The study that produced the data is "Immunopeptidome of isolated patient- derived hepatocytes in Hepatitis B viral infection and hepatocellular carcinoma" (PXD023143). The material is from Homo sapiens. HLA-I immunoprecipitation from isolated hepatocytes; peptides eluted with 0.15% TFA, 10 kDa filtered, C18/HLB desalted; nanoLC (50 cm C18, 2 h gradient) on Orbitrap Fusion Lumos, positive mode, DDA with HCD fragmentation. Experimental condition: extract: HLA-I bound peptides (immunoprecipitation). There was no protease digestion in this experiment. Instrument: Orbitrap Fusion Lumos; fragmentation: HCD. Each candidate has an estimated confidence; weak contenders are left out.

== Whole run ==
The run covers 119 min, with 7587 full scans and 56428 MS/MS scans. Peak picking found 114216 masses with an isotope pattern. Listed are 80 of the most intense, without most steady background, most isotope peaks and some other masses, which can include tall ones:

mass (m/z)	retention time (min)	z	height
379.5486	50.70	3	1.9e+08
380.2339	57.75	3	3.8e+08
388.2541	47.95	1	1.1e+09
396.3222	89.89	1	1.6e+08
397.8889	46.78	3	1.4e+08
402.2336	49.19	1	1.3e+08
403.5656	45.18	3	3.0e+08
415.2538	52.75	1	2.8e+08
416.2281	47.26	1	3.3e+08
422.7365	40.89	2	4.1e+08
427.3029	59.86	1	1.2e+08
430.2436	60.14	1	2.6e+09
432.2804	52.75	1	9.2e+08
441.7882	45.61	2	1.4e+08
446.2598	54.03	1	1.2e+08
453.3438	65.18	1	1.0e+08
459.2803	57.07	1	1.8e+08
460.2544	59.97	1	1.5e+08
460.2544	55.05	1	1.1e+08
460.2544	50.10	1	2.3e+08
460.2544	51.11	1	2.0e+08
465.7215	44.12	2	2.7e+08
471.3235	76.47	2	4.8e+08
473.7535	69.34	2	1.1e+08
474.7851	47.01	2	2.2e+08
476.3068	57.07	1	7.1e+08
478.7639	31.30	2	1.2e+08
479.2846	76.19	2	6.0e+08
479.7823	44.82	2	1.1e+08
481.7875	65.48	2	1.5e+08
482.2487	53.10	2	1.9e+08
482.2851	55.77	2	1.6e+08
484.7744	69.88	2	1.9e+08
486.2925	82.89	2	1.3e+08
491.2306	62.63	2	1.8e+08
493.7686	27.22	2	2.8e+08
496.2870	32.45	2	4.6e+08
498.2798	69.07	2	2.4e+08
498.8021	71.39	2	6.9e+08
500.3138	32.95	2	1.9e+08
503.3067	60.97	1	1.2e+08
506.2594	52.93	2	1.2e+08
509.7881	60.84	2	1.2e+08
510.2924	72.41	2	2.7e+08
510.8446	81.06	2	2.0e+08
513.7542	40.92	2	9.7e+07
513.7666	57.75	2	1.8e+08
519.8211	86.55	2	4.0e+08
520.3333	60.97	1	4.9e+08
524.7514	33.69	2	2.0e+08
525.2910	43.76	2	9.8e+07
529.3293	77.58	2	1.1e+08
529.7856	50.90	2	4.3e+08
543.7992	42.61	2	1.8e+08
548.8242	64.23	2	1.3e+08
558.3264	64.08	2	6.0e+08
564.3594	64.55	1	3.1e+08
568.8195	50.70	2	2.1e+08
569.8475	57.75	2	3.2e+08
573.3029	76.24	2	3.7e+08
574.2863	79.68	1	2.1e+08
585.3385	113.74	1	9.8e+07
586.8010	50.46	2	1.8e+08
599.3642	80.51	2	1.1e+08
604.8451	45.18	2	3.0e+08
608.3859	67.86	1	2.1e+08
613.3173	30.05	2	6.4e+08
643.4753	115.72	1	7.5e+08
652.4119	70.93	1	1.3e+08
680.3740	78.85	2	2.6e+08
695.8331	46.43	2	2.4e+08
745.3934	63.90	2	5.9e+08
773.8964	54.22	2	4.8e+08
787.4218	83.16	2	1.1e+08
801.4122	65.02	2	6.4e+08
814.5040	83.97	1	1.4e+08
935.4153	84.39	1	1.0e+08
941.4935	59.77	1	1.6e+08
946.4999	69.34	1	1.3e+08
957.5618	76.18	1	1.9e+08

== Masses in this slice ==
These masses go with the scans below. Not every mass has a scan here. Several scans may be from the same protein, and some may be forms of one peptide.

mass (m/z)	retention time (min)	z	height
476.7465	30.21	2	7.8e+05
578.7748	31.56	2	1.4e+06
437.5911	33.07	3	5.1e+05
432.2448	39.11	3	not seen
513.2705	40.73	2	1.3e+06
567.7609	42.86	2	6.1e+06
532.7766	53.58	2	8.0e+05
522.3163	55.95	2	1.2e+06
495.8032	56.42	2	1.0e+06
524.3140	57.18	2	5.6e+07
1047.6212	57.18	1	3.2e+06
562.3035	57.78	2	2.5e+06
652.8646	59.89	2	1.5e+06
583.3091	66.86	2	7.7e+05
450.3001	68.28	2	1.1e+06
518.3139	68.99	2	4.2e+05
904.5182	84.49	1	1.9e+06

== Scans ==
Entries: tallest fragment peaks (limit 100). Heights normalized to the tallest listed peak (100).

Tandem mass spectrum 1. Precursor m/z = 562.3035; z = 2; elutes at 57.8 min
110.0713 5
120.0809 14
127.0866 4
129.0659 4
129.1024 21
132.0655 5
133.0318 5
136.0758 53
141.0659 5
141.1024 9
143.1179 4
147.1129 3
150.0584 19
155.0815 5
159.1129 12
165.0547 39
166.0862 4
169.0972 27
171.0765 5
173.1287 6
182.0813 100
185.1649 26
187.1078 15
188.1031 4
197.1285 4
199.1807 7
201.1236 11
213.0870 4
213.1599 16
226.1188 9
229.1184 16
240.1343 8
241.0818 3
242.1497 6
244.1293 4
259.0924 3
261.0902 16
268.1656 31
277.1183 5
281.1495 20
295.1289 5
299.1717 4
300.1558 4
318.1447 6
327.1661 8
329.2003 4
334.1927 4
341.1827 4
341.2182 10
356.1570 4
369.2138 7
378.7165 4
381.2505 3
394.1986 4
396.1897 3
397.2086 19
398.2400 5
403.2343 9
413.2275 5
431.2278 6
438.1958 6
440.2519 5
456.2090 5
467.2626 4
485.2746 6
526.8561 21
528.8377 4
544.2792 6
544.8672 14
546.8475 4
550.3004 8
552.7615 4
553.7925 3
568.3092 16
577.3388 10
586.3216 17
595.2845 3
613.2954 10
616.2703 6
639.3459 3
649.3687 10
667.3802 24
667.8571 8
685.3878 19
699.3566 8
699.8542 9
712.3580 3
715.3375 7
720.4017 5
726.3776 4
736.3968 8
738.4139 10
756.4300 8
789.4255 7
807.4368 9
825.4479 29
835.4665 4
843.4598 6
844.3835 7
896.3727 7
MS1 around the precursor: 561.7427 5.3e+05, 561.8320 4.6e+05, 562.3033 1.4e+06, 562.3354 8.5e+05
Identified fragments:
mz,ion
182.08,y(1)
281.15,y(2)
726.38,y(7)
213.16,b(2)
341.22,b(3)
398.24,b(4)
485.27,b(5)
586.32,b(6)
685.39,b(7)
756.43,b(8)
843.46,b(9)
467.26,b(5)-H2O
568.31,b(6)-H2O
667.38,b(7)-H2O
738.41,b(8)-H2O
825.45,b(9)-H2O
185.16,a(2)
553.79,precursor-NH3++
299.17,internal LQG
136.08,immonium Y
Hits:
- VLQGSTVASVY 95%

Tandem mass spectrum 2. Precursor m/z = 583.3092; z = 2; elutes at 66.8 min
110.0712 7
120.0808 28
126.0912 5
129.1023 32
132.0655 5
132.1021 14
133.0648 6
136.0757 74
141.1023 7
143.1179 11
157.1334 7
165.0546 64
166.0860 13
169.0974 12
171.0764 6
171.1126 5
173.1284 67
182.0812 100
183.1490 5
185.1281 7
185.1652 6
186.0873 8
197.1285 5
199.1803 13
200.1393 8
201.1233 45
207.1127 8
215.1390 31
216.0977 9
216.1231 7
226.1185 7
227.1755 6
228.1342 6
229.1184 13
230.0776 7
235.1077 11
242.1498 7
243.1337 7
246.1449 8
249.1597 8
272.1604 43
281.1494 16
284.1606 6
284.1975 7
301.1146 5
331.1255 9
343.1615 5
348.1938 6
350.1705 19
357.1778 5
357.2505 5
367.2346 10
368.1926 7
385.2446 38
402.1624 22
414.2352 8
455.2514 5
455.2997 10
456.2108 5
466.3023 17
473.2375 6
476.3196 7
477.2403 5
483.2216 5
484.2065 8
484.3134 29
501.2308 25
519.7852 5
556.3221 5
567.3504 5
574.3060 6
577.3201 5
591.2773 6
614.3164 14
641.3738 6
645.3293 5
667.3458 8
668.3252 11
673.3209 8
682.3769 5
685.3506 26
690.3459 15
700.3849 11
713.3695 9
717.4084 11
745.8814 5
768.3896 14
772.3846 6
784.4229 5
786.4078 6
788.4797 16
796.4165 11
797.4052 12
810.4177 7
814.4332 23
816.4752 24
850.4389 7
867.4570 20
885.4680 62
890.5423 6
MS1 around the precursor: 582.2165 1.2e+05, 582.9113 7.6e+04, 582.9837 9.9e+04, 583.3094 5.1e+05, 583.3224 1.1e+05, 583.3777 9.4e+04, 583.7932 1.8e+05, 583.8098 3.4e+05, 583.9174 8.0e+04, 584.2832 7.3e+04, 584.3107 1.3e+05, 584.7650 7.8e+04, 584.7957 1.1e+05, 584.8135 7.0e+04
Identified fragments:
mz,ion
182.08,y(1)
281.15,y(2)
201.12,b(2)
272.16,b(3)
385.24,b(4)
484.31,b(5)
700.38,b(7)
814.43,b(8)
885.47,b(9)
367.23,b(4)-H2O
466.30,b(5)-H2O
567.35,b(6)-H2O
682.38,b(7)-H2O
796.42,b(8)-H2O
797.41,b(8)-NH3
867.46,b(9)-H2O
173.13,a(2)
357.25,a(4)
574.31,precursor-H2O++
143.12,internal VA-CO
157.13,internal AL-CO
171.11,internal VA
185.13,internal AL
186.09,internal NA
230.08,internal DN
284.20,internal VAL
301.11,internal DNA
331.13,internal TDN
402.16,internal TDNA
136.08,immonium Y
Hits:
- TVALVTDNAVY 99%

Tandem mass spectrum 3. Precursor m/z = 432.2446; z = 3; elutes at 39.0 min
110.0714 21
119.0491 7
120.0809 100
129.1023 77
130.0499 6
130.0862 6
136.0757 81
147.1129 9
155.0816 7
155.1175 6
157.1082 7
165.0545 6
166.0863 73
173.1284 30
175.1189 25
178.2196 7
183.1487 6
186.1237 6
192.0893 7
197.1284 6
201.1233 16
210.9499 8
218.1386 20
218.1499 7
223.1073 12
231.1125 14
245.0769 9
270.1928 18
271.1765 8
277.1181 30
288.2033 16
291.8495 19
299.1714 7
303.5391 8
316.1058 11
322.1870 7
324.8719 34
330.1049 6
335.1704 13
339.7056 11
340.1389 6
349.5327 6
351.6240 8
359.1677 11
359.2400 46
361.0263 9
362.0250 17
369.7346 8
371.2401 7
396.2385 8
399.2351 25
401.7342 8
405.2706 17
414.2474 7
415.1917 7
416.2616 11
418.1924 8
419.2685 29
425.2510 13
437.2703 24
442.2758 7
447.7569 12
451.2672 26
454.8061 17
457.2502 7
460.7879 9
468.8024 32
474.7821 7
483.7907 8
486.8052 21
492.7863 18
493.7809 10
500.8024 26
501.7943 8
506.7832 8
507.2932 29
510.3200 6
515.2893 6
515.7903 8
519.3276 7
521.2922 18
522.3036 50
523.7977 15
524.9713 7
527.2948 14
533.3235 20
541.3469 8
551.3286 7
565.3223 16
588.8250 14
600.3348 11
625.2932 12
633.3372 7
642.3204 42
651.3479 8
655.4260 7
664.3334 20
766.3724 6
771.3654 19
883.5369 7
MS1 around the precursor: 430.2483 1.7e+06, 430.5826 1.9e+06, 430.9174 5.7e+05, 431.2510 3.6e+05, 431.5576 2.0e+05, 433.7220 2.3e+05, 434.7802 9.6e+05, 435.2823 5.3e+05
Identified fragments:
mz,ion
166.09,y(1)
270.19,b(2)
655.43,b(5)
401.73,b(6)++
451.27,b(7)++
500.80,b(8)++
565.32,b(9)++
277.12,y(2)-H2O
120.08,immonium F
Hits:
- RLKEKM[+15.9949]VVEF 99%

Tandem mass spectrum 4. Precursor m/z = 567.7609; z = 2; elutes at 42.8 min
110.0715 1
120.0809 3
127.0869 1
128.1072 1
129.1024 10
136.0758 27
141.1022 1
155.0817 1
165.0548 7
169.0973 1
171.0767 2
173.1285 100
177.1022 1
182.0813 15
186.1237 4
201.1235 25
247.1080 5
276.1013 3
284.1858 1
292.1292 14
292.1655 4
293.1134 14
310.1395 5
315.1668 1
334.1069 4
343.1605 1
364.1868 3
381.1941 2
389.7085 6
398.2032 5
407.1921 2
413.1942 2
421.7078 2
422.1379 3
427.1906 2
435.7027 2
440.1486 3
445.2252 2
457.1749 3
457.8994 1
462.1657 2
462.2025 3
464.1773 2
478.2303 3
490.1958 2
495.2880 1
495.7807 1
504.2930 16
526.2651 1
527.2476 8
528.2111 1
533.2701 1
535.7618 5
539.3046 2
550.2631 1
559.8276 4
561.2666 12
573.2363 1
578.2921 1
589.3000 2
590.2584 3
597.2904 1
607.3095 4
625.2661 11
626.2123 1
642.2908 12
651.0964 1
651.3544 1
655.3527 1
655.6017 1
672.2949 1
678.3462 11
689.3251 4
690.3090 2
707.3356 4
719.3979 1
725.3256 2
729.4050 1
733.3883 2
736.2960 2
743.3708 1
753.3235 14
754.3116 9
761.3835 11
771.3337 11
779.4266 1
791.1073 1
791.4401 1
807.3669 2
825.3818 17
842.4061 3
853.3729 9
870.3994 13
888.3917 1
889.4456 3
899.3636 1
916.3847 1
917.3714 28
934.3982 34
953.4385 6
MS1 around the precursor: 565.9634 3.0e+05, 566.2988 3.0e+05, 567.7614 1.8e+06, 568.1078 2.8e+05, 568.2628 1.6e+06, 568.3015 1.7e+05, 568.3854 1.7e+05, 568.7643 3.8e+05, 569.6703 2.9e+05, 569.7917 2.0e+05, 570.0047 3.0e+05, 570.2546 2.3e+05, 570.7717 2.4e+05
Identified fragments:
mz,ion
182.08,y(1)
310.14,y(2)
457.17,y(3)
528.21,y(4)
771.33,y(6)
934.40,y(7)
201.12,b(2)
364.19,b(3)
607.31,b(5)
678.35,b(6)
825.38,b(7)
413.19,b(7)++
953.44,b(8)
292.13,y(2)-H2O
293.11,y(2)-NH3
440.15,y(3)-NH3
626.21,y(5)-NH3
707.34,y(6)-CH4SO
753.32,y(6)-H2O
754.31,y(6)-NH3
870.40,y(7)-CH4SO
916.38,y(7)-H2O
917.37,y(7)-NH3
589.30,b(5)-H2O
761.38,b(7)-CH4SO
807.37,b(7)-H2O
889.45,b(8)-CH4SO
173.13,a(2)
535.76,precursor-CH4SO++
276.10,internal M[+15.9949]Q
292.17,internal YK
315.17,internal KDA
334.11,internal DAM[+15.9949]
407.19,internal YKD
462.17,internal DAM[+15.9949]Q
462.20,internal KDAM[+15.9949]
478.23,internal YKDA
136.08,immonium Y
Hits:
- SLYKDAM[+15.9949]QY 99%

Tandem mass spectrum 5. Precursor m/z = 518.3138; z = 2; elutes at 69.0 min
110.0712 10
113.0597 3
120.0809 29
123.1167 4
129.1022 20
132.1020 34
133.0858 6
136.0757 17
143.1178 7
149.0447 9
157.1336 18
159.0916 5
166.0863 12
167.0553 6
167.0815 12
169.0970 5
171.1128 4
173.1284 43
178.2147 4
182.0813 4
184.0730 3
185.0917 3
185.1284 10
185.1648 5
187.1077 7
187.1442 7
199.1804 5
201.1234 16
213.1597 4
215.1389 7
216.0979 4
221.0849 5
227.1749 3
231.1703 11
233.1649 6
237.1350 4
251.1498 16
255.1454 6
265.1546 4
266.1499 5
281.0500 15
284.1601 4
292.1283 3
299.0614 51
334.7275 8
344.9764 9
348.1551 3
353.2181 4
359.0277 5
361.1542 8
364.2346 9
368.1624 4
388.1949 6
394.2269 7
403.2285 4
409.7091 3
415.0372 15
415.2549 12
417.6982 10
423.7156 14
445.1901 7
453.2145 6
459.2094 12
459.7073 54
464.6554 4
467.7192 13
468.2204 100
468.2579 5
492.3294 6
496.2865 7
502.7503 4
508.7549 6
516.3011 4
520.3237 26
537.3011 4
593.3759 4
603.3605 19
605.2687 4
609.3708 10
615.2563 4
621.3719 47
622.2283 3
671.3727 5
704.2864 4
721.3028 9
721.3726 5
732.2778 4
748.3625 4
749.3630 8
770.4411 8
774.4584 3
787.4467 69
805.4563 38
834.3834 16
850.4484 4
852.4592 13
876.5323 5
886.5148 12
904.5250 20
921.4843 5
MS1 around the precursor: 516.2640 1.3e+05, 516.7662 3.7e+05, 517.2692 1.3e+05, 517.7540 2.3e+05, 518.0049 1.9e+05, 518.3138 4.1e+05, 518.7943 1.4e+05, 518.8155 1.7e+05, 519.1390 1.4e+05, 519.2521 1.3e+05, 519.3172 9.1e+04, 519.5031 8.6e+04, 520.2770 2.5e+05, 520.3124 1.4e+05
Identified fragments:
mz,ion
132.10,y(1)
231.17,y(2)
415.25,y(4)
516.30,y(5)
251.15,b(2)
364.23,b(3)
520.32,b(5)
621.37,b(6)
805.46,b(8)
403.23,b(8)++
904.53,b(9)
213.16,y(2)-H2O
603.36,b(6)-H2O
787.45,b(8)-H2O
394.23,b(8)-H2O++
886.51,b(9)-H2O
492.33,a(5)
593.38,a(6)
876.53,a(9)
266.15,internal PSV-H2O
284.16,internal PSV
110.07,immonium H
Hits:
- LHLGVTPSVI 99%

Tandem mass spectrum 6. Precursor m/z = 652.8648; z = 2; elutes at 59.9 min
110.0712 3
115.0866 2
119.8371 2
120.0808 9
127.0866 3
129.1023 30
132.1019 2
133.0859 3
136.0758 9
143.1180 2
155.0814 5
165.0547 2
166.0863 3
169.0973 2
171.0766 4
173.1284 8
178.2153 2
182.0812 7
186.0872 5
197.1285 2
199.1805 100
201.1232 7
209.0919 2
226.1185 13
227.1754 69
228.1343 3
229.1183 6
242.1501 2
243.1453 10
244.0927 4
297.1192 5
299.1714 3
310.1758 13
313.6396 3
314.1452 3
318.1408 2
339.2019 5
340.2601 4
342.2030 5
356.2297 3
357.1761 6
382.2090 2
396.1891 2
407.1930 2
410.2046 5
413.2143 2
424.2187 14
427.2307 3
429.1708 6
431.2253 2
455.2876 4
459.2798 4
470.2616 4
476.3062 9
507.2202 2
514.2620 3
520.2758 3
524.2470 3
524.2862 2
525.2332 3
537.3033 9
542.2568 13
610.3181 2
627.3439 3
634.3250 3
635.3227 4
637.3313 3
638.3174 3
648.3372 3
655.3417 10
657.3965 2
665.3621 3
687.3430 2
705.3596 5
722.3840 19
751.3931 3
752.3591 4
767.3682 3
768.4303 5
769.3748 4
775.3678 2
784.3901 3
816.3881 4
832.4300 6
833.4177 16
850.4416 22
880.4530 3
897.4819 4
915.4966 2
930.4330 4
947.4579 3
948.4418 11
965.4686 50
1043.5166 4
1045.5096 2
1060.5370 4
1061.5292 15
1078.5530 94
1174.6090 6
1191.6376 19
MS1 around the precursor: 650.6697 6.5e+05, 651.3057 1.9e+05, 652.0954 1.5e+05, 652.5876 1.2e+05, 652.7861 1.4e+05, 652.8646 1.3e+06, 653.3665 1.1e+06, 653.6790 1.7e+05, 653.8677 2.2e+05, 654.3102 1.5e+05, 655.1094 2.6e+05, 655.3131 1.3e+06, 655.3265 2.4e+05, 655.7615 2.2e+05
Identified fragments:
mz,ion
182.08,y(1)
310.18,y(2)
424.22,y(3)
537.30,y(4)
665.36,y(5)
722.38,y(6)
850.44,y(7)
965.47,y(8)
1078.55,y(9)
1191.64,y(10)
227.18,b(2)
340.26,b(3)
455.29,b(4)
768.43,b(7)
407.19,y(3)-NH3
520.28,y(4)-NH3
648.34,y(5)-NH3
705.36,y(6)-NH3
833.42,y(7)-NH3
947.46,y(8)-H2O
948.44,y(8)-NH3
1060.54,y(9)-H2O
1061.53,y(9)-NH3
1174.61,y(10)-NH3
751.39,b(7)-NH3
199.18,a(2)
186.09,internal QG
201.12,internal LD-CO
228.13,internal LN
229.12,internal LD
242.15,internal QL
243.15,internal NK
244.09,internal DQ
299.17,internal GQL
314.15,internal QGQ
342.20,internal LLD
356.23,internal LNK
357.18,internal LDQ
413.21,internal GQLN
427.23,internal QGQL
429.17,internal DQGQ
470.26,internal LLDQ
136.08,immonium Y
Hits:
- ILLDQGQLNKY 99%

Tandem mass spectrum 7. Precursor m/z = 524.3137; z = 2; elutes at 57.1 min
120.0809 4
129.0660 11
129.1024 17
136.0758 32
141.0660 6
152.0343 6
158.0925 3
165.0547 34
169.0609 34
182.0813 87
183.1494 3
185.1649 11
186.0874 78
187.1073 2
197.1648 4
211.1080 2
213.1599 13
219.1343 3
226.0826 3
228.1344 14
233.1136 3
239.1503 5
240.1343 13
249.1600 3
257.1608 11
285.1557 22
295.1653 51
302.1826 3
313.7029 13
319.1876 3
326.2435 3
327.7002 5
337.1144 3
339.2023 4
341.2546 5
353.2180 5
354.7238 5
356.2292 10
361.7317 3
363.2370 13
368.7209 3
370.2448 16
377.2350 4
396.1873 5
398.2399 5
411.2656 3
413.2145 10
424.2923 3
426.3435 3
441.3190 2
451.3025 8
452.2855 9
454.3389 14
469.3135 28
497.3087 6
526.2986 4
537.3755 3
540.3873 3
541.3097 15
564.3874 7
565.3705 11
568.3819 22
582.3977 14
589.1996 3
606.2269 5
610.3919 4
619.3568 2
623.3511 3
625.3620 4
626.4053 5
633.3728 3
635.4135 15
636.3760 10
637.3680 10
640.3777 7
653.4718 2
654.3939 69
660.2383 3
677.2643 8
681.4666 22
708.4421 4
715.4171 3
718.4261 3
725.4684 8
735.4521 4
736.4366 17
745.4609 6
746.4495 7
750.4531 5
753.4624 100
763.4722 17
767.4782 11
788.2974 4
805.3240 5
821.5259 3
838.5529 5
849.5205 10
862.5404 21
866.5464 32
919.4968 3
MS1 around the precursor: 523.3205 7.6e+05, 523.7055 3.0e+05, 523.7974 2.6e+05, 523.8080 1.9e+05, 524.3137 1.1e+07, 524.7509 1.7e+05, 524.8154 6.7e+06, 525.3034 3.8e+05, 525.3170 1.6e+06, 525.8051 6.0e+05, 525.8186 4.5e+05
Identified fragments:
mz,ion
182.08,y(1)
295.17,y(2)
635.41,y(5)
763.47,y(6)
862.54,y(7)
186.09,b(2)
285.16,b(3)
413.21,b(4)
541.31,b(5)
654.39,b(6)
327.70,b(6)++
753.46,b(7)
377.24,b(7)++
866.55,b(8)
746.45,y(6)-NH3
169.06,b(2)-NH3
396.19,b(4)-NH3
637.37,b(6)-NH3
319.19,b(6)-NH3++
735.45,b(7)-H2O
736.44,b(7)-NH3
368.72,b(7)-NH3++
849.52,b(8)-NH3
158.09,a(2)
257.16,a(3)
725.47,a(7)
838.55,a(8)
185.16,internal IV-CO
213.16,internal IV
228.13,internal QV
326.24,internal IVL
341.25,internal KIV
356.23,internal VQK
370.24,internal QKI
454.34,internal KIVL
469.31,internal VQKI
136.08,immonium Y
Hits:
- GQVQKIVLY 99%

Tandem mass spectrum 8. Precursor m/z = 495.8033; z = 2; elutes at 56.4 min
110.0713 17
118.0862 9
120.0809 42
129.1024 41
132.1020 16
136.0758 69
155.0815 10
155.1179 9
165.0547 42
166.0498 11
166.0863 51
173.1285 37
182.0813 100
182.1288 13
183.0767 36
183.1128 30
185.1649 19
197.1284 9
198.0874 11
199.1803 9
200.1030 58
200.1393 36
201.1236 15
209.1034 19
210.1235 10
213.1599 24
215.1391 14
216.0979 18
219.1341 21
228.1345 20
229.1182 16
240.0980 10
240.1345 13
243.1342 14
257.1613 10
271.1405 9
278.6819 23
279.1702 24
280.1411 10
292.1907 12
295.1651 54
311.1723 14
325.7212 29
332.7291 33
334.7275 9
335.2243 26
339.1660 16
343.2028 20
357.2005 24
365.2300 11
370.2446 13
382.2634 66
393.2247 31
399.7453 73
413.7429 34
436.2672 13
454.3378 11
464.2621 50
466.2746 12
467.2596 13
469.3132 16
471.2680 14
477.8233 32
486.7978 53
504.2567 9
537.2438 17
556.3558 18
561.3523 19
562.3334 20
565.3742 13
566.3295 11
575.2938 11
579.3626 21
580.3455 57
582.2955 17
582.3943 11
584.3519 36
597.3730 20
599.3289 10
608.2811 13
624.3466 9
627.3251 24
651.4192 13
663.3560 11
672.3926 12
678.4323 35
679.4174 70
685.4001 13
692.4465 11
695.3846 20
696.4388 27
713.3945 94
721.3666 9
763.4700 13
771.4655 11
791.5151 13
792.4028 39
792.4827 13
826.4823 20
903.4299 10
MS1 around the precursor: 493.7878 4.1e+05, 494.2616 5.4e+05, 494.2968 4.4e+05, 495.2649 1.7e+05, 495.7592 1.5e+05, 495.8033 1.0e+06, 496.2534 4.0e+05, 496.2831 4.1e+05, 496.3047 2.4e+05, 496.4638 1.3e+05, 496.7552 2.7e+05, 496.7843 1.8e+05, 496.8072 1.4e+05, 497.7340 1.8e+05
Relative to scan 7, this peptide measures about 57.02 Da lighter. Recurring here: that scan's y(1), y(2) and y(6). Moved by the same mass: that scan's b(3) to 228.13 (b(2) here), b(6) to 597.37 (b(5) here), b(7) to 696.44 (b(6) here).
Identified fragments:
mz,ion
182.08,y(1)
295.17,y(2)
763.47,y(6)
228.13,b(2)
597.37,b(5)
696.44,b(6)
210.12,b(2)-H2O
339.17,b(3)-NH3
466.27,b(4)-H2O
467.26,b(4)-NH3
579.36,b(5)-H2O
580.35,b(5)-NH3
678.43,b(6)-H2O
679.42,b(6)-NH3
791.52,b(7)-H2O
200.14,a(2)
486.80,precursor-H2O++
370.24,internal QKI
454.34,internal KIVL
469.31,internal VQKI
136.08,immonium Y
Hits:
- QVQKIVLY 99%

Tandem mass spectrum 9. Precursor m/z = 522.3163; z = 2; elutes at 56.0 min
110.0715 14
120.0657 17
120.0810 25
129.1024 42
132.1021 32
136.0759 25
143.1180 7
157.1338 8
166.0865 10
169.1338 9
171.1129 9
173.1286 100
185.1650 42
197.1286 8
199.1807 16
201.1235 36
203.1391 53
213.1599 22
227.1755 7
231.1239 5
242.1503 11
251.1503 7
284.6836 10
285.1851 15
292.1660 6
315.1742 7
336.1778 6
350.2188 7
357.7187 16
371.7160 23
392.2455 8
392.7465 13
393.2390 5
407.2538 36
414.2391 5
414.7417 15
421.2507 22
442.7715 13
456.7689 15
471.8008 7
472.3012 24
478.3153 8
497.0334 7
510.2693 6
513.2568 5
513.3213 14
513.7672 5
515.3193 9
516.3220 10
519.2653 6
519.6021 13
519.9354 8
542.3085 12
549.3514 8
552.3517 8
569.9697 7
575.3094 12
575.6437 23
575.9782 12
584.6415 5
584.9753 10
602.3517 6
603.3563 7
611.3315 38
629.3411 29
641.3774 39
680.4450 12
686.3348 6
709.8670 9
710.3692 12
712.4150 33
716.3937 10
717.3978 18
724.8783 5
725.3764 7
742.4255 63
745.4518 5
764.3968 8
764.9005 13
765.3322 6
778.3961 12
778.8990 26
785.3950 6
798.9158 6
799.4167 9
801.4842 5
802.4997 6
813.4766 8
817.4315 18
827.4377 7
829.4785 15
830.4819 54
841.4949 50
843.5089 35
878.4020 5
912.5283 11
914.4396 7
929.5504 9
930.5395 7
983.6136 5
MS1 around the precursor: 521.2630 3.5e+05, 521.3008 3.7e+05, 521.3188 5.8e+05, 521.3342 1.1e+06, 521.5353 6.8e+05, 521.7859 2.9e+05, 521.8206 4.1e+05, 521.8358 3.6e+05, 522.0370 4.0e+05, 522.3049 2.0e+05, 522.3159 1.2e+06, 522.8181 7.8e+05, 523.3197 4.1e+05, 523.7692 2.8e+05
Identified fragments:
mz,ion
132.10,y(1)
203.14,y(2)
552.35,y(5)
680.45,y(6)
843.51,y(7)
201.12,b(2)
629.34,b(5)
315.17,b(5)++
742.43,b(6)
371.72,b(6)++
841.49,b(7)
421.25,b(7)++
912.53,b(8)
456.77,b(8)++
611.33,b(5)-H2O
173.13,a(2)
350.22,internal HLV
478.32,internal KHLV
542.31,internal LYKH
110.07,immonium H
136.08,immonium Y
Hits:
- SLYKHLVAL 99%

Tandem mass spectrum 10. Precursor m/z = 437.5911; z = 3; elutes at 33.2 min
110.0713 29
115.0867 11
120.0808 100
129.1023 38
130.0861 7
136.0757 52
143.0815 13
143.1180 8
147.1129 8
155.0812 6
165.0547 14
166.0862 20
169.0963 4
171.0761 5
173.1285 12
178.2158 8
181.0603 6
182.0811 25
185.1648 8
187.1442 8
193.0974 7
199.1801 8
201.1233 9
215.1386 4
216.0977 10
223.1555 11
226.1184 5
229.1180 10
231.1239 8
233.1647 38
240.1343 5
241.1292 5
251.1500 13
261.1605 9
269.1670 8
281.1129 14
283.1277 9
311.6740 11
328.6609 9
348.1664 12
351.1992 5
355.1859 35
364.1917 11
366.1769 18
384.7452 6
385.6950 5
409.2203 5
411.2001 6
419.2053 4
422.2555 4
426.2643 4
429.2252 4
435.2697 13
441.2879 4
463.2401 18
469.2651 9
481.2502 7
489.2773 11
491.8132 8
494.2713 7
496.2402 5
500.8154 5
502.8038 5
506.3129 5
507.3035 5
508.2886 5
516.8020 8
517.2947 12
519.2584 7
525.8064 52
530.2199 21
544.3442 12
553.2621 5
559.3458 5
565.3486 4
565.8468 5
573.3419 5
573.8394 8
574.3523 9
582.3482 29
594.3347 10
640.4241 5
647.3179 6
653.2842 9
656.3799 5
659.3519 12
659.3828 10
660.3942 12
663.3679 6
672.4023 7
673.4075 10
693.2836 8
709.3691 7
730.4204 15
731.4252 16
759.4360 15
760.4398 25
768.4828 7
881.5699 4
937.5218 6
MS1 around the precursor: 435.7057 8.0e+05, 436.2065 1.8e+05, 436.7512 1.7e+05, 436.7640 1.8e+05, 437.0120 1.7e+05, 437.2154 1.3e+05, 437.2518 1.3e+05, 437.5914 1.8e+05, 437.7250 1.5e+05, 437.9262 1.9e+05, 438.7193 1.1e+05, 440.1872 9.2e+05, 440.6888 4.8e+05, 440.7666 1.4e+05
Identified fragments:
mz,ion
182.08,y(1)
283.13,y(2)
937.52,y(7)
469.27,y(7)++
525.81,y(8)++
582.35,y(9)++
261.16,b(2)
565.35,b(9)++
516.80,y(8)-H2O++
517.29,y(8)-NH3++
573.34,y(9)-H2O++
573.84,y(9)-NH3++
640.42,b(5)-H2O
506.31,b(8)-NH3++
233.16,a(2)
120.08,immonium F
136.08,immonium Y
565.85,b(9)++ M+1
Hits:
- FLIKRNKQTY 99%

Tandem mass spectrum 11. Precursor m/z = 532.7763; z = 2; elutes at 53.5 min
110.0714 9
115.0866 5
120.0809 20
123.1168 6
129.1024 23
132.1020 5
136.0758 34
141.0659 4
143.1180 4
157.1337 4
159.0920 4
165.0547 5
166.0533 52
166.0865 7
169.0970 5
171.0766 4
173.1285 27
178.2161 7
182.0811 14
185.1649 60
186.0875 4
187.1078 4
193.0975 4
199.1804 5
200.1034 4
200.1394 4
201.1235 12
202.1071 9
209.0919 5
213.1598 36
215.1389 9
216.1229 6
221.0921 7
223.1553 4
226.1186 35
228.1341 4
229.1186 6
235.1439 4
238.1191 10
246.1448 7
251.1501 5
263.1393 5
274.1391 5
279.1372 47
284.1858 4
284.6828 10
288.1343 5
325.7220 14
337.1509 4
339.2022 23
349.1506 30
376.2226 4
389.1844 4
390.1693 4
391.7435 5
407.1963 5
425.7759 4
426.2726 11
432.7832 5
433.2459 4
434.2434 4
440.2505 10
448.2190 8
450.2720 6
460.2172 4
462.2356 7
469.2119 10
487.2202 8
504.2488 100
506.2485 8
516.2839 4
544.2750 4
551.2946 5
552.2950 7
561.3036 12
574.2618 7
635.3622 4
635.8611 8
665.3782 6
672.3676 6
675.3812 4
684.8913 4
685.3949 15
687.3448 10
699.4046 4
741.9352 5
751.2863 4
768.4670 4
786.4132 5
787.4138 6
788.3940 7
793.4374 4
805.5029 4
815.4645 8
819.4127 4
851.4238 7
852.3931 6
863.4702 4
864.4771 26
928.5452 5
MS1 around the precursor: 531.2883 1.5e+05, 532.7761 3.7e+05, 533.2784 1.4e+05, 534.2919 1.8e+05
Identified fragments:
mz,ion
166.05,y(1)
279.14,y(2)
407.20,y(3)
504.25,y(4)
852.39,y(7)
213.16,b(2)
376.22,b(3)
433.25,b(4)
561.30,b(5)
786.41,b(7)
215.14,y(2)-CH4SO
389.18,y(3)-H2O
390.17,y(3)-NH3
440.25,y(4)-CH4SO
487.22,y(4)-NH3
788.39,y(7)-CH4SO
544.28,b(5)-NH3
185.16,a(2)
339.20,internal PQL
349.15,internal YGQ
448.22,internal VYGQ
136.08,immonium Y
Hits:
- IVYGQPQLM[+15.9949] 99%

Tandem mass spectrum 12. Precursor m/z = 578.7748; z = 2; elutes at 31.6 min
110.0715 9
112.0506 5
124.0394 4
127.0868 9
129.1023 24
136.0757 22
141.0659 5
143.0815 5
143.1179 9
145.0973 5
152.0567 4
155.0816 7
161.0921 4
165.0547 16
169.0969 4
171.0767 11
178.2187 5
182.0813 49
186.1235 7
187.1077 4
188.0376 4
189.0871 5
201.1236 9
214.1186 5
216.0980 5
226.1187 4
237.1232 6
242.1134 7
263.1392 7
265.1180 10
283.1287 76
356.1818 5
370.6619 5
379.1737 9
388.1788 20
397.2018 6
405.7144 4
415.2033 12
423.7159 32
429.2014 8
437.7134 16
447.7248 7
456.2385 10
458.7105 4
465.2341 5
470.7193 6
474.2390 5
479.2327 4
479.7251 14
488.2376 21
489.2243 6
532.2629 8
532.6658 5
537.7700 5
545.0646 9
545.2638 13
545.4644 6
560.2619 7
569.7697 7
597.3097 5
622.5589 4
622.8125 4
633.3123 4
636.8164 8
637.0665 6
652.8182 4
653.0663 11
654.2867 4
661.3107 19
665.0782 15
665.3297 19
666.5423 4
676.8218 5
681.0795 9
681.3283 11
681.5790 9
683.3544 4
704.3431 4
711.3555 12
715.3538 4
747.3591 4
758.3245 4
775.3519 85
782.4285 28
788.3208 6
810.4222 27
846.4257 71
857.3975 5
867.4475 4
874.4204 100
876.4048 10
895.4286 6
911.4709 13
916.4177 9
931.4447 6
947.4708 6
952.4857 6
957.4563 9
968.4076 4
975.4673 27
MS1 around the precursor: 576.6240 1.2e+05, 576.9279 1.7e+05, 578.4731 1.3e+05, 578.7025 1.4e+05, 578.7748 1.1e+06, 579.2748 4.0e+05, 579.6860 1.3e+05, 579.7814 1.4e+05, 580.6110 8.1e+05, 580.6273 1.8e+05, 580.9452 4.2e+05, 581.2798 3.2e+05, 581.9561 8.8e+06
Identified fragments:
mz,ion
182.08,y(1)
283.13,y(2)
952.49,y(8)
489.22,b(4)
560.26,b(5)
661.31,b(6)
775.35,b(7)
388.18,b(7)++
874.42,b(8)
437.71,b(8)++
975.47,b(9)
488.24,b(9)++
265.12,y(2)-H2O
141.07,b(2)-CH4SO
597.31,b(6)-CH4SO
711.36,b(7)-CH4SO
758.32,b(7)-NH3
379.17,b(7)-H2O++
810.42,b(8)-CH4SO
857.40,b(8)-NH3
429.20,b(8)-NH3++
911.47,b(9)-CH4SO
957.46,b(9)-H2O
479.23,b(9)-H2O++
479.73,b(9)-NH3++
532.26,a(5)
633.31,a(6)
747.36,a(7)
846.43,a(8)
947.47,a(9)
569.77,precursor-H2O++
186.12,internal NV-CO
201.12,internal VT
214.12,internal NV
216.10,internal TN
136.08,immonium Y
Hits:
- GM[+15.9949]QRATNVTY 99%

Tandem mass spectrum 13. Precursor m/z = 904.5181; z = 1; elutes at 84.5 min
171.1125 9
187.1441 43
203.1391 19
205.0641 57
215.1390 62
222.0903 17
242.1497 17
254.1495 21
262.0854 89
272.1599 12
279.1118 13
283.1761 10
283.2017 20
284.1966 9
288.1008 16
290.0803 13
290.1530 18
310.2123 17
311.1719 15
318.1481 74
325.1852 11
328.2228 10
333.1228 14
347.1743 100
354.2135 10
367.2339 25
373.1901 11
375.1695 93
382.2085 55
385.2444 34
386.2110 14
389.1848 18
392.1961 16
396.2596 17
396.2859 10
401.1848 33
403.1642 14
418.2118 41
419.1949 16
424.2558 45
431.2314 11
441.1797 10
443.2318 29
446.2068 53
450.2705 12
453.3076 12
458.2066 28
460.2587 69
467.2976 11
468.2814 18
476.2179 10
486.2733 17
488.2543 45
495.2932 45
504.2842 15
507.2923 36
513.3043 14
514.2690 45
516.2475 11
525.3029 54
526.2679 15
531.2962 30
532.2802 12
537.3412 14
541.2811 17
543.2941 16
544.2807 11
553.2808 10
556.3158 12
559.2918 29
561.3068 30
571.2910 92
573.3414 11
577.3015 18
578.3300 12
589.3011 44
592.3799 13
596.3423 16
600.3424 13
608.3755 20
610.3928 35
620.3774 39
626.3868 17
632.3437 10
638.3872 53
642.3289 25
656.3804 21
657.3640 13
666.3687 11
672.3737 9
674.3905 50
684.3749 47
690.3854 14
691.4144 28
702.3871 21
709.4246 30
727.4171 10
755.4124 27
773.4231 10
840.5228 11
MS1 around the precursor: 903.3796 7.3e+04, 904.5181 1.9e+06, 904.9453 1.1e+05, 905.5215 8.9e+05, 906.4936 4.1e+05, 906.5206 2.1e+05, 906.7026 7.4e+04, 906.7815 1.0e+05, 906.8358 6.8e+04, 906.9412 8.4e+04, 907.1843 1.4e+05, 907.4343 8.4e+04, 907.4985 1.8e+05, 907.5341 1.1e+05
Identified fragments:
mz,ion
203.14,y(2)
577.30,y(6)
690.39,y(7)
215.14,b(2)
328.22,b(3)
385.24,b(4)
532.28,b(5)
589.30,b(6)
702.39,b(7)
773.42,b(8)
513.30,y(6)-CH4SO
626.39,y(7)-CH4SO
367.23,b(4)-H2O
468.28,b(5)-CH4SO
514.27,b(5)-H2O
525.30,b(6)-CH4SO
571.29,b(6)-H2O
638.39,b(7)-CH4SO
684.37,b(7)-H2O
709.42,b(8)-CH4SO
755.41,b(8)-H2O
187.14,a(2)
504.28,a(5)
561.31,a(6)
674.39,a(7)
840.52,precursor-CH4SO
242.15,internal GLA
262.09,internal GM[+15.9949]G
284.20,internal LLG
318.15,internal LGM[+15.9949]
375.17,internal LGM[+15.9949]G
389.18,internal M[+15.9949]GLA
431.23,internal LLGM[+15.9949]
Hits:
- TLLGM[+15.9949]GLAL 99%

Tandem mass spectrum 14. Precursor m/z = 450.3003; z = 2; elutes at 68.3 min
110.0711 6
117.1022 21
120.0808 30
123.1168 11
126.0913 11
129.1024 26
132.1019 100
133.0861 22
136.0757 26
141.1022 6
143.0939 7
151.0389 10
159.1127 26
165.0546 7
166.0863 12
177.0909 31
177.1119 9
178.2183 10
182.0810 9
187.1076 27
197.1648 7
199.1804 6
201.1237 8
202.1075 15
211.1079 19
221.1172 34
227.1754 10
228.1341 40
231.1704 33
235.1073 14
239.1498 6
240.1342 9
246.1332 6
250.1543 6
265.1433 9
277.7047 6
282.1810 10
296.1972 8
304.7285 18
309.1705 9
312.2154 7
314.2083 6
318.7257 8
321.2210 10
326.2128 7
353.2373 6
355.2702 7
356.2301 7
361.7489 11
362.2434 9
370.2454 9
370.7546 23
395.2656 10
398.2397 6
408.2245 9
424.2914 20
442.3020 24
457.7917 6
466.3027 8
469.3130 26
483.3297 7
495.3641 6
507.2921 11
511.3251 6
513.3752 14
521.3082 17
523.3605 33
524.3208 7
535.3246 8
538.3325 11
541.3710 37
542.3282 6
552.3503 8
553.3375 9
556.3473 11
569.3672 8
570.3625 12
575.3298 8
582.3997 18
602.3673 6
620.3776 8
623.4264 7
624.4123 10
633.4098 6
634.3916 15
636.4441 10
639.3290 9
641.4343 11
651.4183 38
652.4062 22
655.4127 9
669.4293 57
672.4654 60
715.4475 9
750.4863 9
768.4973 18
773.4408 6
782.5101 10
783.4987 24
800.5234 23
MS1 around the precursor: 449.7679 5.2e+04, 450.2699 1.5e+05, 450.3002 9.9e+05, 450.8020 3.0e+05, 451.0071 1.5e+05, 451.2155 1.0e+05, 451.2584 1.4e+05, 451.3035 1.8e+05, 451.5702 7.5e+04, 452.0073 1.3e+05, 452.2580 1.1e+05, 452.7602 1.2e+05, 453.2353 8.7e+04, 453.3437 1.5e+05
Identified fragments:
mz,ion
132.10,y(1)
231.17,y(2)
672.47,y(6)
800.52,y(7)
228.13,b(2)
356.23,b(3)
469.31,b(4)
582.40,b(5)
669.43,b(6)
768.50,b(7)
782.51,y(7)-H2O
783.50,y(7)-NH3
211.11,b(2)-NH3
651.42,b(6)-H2O
652.41,b(6)-NH3
326.21,b(6)-H2O++
750.49,b(7)-H2O
641.43,a(6)
296.20,internal LLS-H2O
314.21,internal LLS
355.27,internal KLL
370.25,internal QKL
442.30,internal KLLS
483.33,internal QKLL
Hits:
- VQKLLSVL 65%
- VQKLSLVL 30%
The evidence is split between these peptides.

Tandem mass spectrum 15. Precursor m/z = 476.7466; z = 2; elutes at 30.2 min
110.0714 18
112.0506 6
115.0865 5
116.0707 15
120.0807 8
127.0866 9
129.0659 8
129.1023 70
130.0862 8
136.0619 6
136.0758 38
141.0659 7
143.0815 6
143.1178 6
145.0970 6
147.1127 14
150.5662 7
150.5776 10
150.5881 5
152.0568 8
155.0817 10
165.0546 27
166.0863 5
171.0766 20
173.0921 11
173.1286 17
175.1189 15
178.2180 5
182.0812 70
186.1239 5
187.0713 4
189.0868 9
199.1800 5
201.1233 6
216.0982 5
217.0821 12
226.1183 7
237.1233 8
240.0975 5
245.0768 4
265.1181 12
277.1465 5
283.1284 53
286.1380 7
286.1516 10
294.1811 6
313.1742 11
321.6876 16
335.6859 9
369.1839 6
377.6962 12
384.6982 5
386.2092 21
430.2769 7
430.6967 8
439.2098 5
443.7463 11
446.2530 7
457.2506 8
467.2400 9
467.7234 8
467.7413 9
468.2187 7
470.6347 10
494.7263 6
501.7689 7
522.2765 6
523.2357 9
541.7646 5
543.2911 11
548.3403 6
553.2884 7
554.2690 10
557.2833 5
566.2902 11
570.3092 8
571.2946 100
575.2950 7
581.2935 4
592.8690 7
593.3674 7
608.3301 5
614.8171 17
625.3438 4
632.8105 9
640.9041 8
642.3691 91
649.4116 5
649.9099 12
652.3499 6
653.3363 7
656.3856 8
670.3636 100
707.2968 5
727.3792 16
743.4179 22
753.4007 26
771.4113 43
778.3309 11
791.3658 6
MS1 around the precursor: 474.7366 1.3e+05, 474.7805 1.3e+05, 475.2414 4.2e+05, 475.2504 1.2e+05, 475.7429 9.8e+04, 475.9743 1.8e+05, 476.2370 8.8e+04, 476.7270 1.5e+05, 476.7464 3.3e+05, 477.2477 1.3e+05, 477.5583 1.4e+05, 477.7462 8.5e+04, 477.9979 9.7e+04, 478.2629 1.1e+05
Against scan 12, the neutral mass is about 204.06 Da lighter. The peaks in common include scan 12's y(1) and y(2). Moved by the same mass, divided by the ion's charge: scan 12's b(6) to 457.25 (b(4) here), b(7) to 571.29 (b(5) here), b(7)++ to 286.15 (b(5)++ here), b(8) to 670.36 (b(6) here), b(8)++ to 335.69 (b(6)++ here).
Identified fragments:
mz,ion
182.08,y(1)
283.13,y(2)
457.25,b(4)
571.29,b(5)
286.15,b(5)++
670.36,b(6)
335.69,b(6)++
771.41,b(7)
386.21,b(7)++
265.12,y(2)-H2O
553.29,b(5)-H2O
554.27,b(5)-NH3
277.15,b(5)-H2O++
652.35,b(6)-H2O
653.34,b(6)-NH3
753.40,b(7)-H2O
377.70,b(7)-NH3++
642.37,a(6)
743.42,a(7)
467.74,precursor-H2O++
136.08,immonium Y
Hits:
- QRATNVTY 95%

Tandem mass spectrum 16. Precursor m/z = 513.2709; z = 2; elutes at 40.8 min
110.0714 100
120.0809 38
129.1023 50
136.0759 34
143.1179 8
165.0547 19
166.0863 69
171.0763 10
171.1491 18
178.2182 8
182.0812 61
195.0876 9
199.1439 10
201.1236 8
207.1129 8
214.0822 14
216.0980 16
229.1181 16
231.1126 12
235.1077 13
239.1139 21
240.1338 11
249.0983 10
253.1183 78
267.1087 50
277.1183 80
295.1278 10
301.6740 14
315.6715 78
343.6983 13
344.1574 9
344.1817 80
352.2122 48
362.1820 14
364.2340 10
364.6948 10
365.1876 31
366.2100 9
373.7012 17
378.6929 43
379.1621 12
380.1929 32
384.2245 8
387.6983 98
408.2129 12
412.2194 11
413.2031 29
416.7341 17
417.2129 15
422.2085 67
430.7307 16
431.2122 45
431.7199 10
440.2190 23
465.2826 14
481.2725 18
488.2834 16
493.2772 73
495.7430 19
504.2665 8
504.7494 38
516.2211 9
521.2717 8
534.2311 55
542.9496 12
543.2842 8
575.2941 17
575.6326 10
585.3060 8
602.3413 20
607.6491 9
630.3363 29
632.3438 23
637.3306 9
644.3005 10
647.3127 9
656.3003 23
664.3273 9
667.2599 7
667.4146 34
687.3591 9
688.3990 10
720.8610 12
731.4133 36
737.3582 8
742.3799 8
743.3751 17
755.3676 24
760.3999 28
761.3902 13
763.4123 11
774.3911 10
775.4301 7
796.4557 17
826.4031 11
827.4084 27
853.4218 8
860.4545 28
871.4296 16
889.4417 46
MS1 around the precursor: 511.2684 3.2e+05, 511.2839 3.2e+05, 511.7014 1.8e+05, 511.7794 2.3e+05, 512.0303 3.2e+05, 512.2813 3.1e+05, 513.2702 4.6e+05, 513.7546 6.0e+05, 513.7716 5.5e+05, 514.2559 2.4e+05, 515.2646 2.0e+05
Relative to scan 3, the neutral mass is about 269.18 Da lighter. The peaks in common include that scan's y(1). Shifted by that mass, divided by the ion's charge: scan 3's b(8)++ to 366.21 (b(6)++ here), b(9)++ to 430.73 (b(7)++ here).
Identified fragments:
mz,ion
166.09,y(1)
295.13,y(2)
632.34,b(5)
731.41,b(6)
366.21,b(6)++
860.45,b(7)
430.73,b(7)++
277.12,y(2)-H2O
440.22,y(7)-H2O++
240.13,b(2)-H2O
667.41,b(6)-CH4SO
796.46,b(7)-CH4SO
481.27,precursor-CH4SO++
504.27,precursor-H2O++
120.08,immonium F
Hits:
- KEKM[+15.9949]VVEF 90%
Likely interfering peptide: HELIHGSSF [z=2] - y(2) 253.12, b(2) 267.11, b(3) 380.19, b(4) 493.28, y(5) 534.23, b(5) 630.34, y(6) 647.31, b(6) 687.36, y(7) 760.40, b(7) 774.39, y(8) 889.44

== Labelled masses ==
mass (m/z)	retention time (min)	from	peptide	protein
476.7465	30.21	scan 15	QRATNVTY	PAPSS1
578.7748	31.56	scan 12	GM[+15.9949]QRATNVTY	PAPSS1
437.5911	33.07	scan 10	FLIKRNKQTY	RPL28
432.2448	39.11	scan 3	RLKEKM[+15.9949]VVEF	ATP6V0D1
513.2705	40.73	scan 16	KEKM[+15.9949]VVEF	ATP6V0D1
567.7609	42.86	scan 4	SLYKDAM[+15.9949]QY	CLTC
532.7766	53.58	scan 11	IVYGQPQLM[+15.9949]	CLTC
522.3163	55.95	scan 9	SLYKHLVAL	SERPINA6
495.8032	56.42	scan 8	QVQKIVLY	CLTC
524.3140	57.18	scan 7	GQVQKIVLY	CLTC
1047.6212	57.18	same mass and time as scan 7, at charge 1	GQVQKIVLY	CLTC
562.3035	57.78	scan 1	VLQGSTVASVY	PON1
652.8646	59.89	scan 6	ILLDQGQLNKY	CLTC
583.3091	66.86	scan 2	TVALVTDNAVY	CLTC
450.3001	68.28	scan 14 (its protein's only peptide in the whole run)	VQKLLSVL (uncertain)	ARHGAP26, if the peptide is right (rests on one peptide)
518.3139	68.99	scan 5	LHLGVTPSVI	TPP1
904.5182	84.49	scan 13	TLLGM[+15.9949]GLAL	PON1

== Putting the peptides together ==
- Scans 1 and 13: 2 peptides of Serum paraoxonase/arylesterase 1 (PON1, P27169). These scans cover residues 8-16 and 327-337 of its 355 residues.
- Scans 2, 4, 6, 7, 8 and 11: 6 peptides of Clathrin heavy chain 1 (CLTC, Q00610). These scans cover residues 118-128, 420-430, 496-504, 1532-1540 and 1632-1640 of its 1675 residues.
- Scans 3 and 16: 2 peptides of V-type proton ATPase subunit d 1 (ATP6V0D1, P61421). These scans cover residues 73-82 of its 351 residues.
- Scans 12 and 15: 2 peptides of Bifunctional 3'-phosphoadenosine 5'-phosphosulfate synthase 1 (PAPSS1, O43252). These scans cover residues 21-30 of its 624 residues.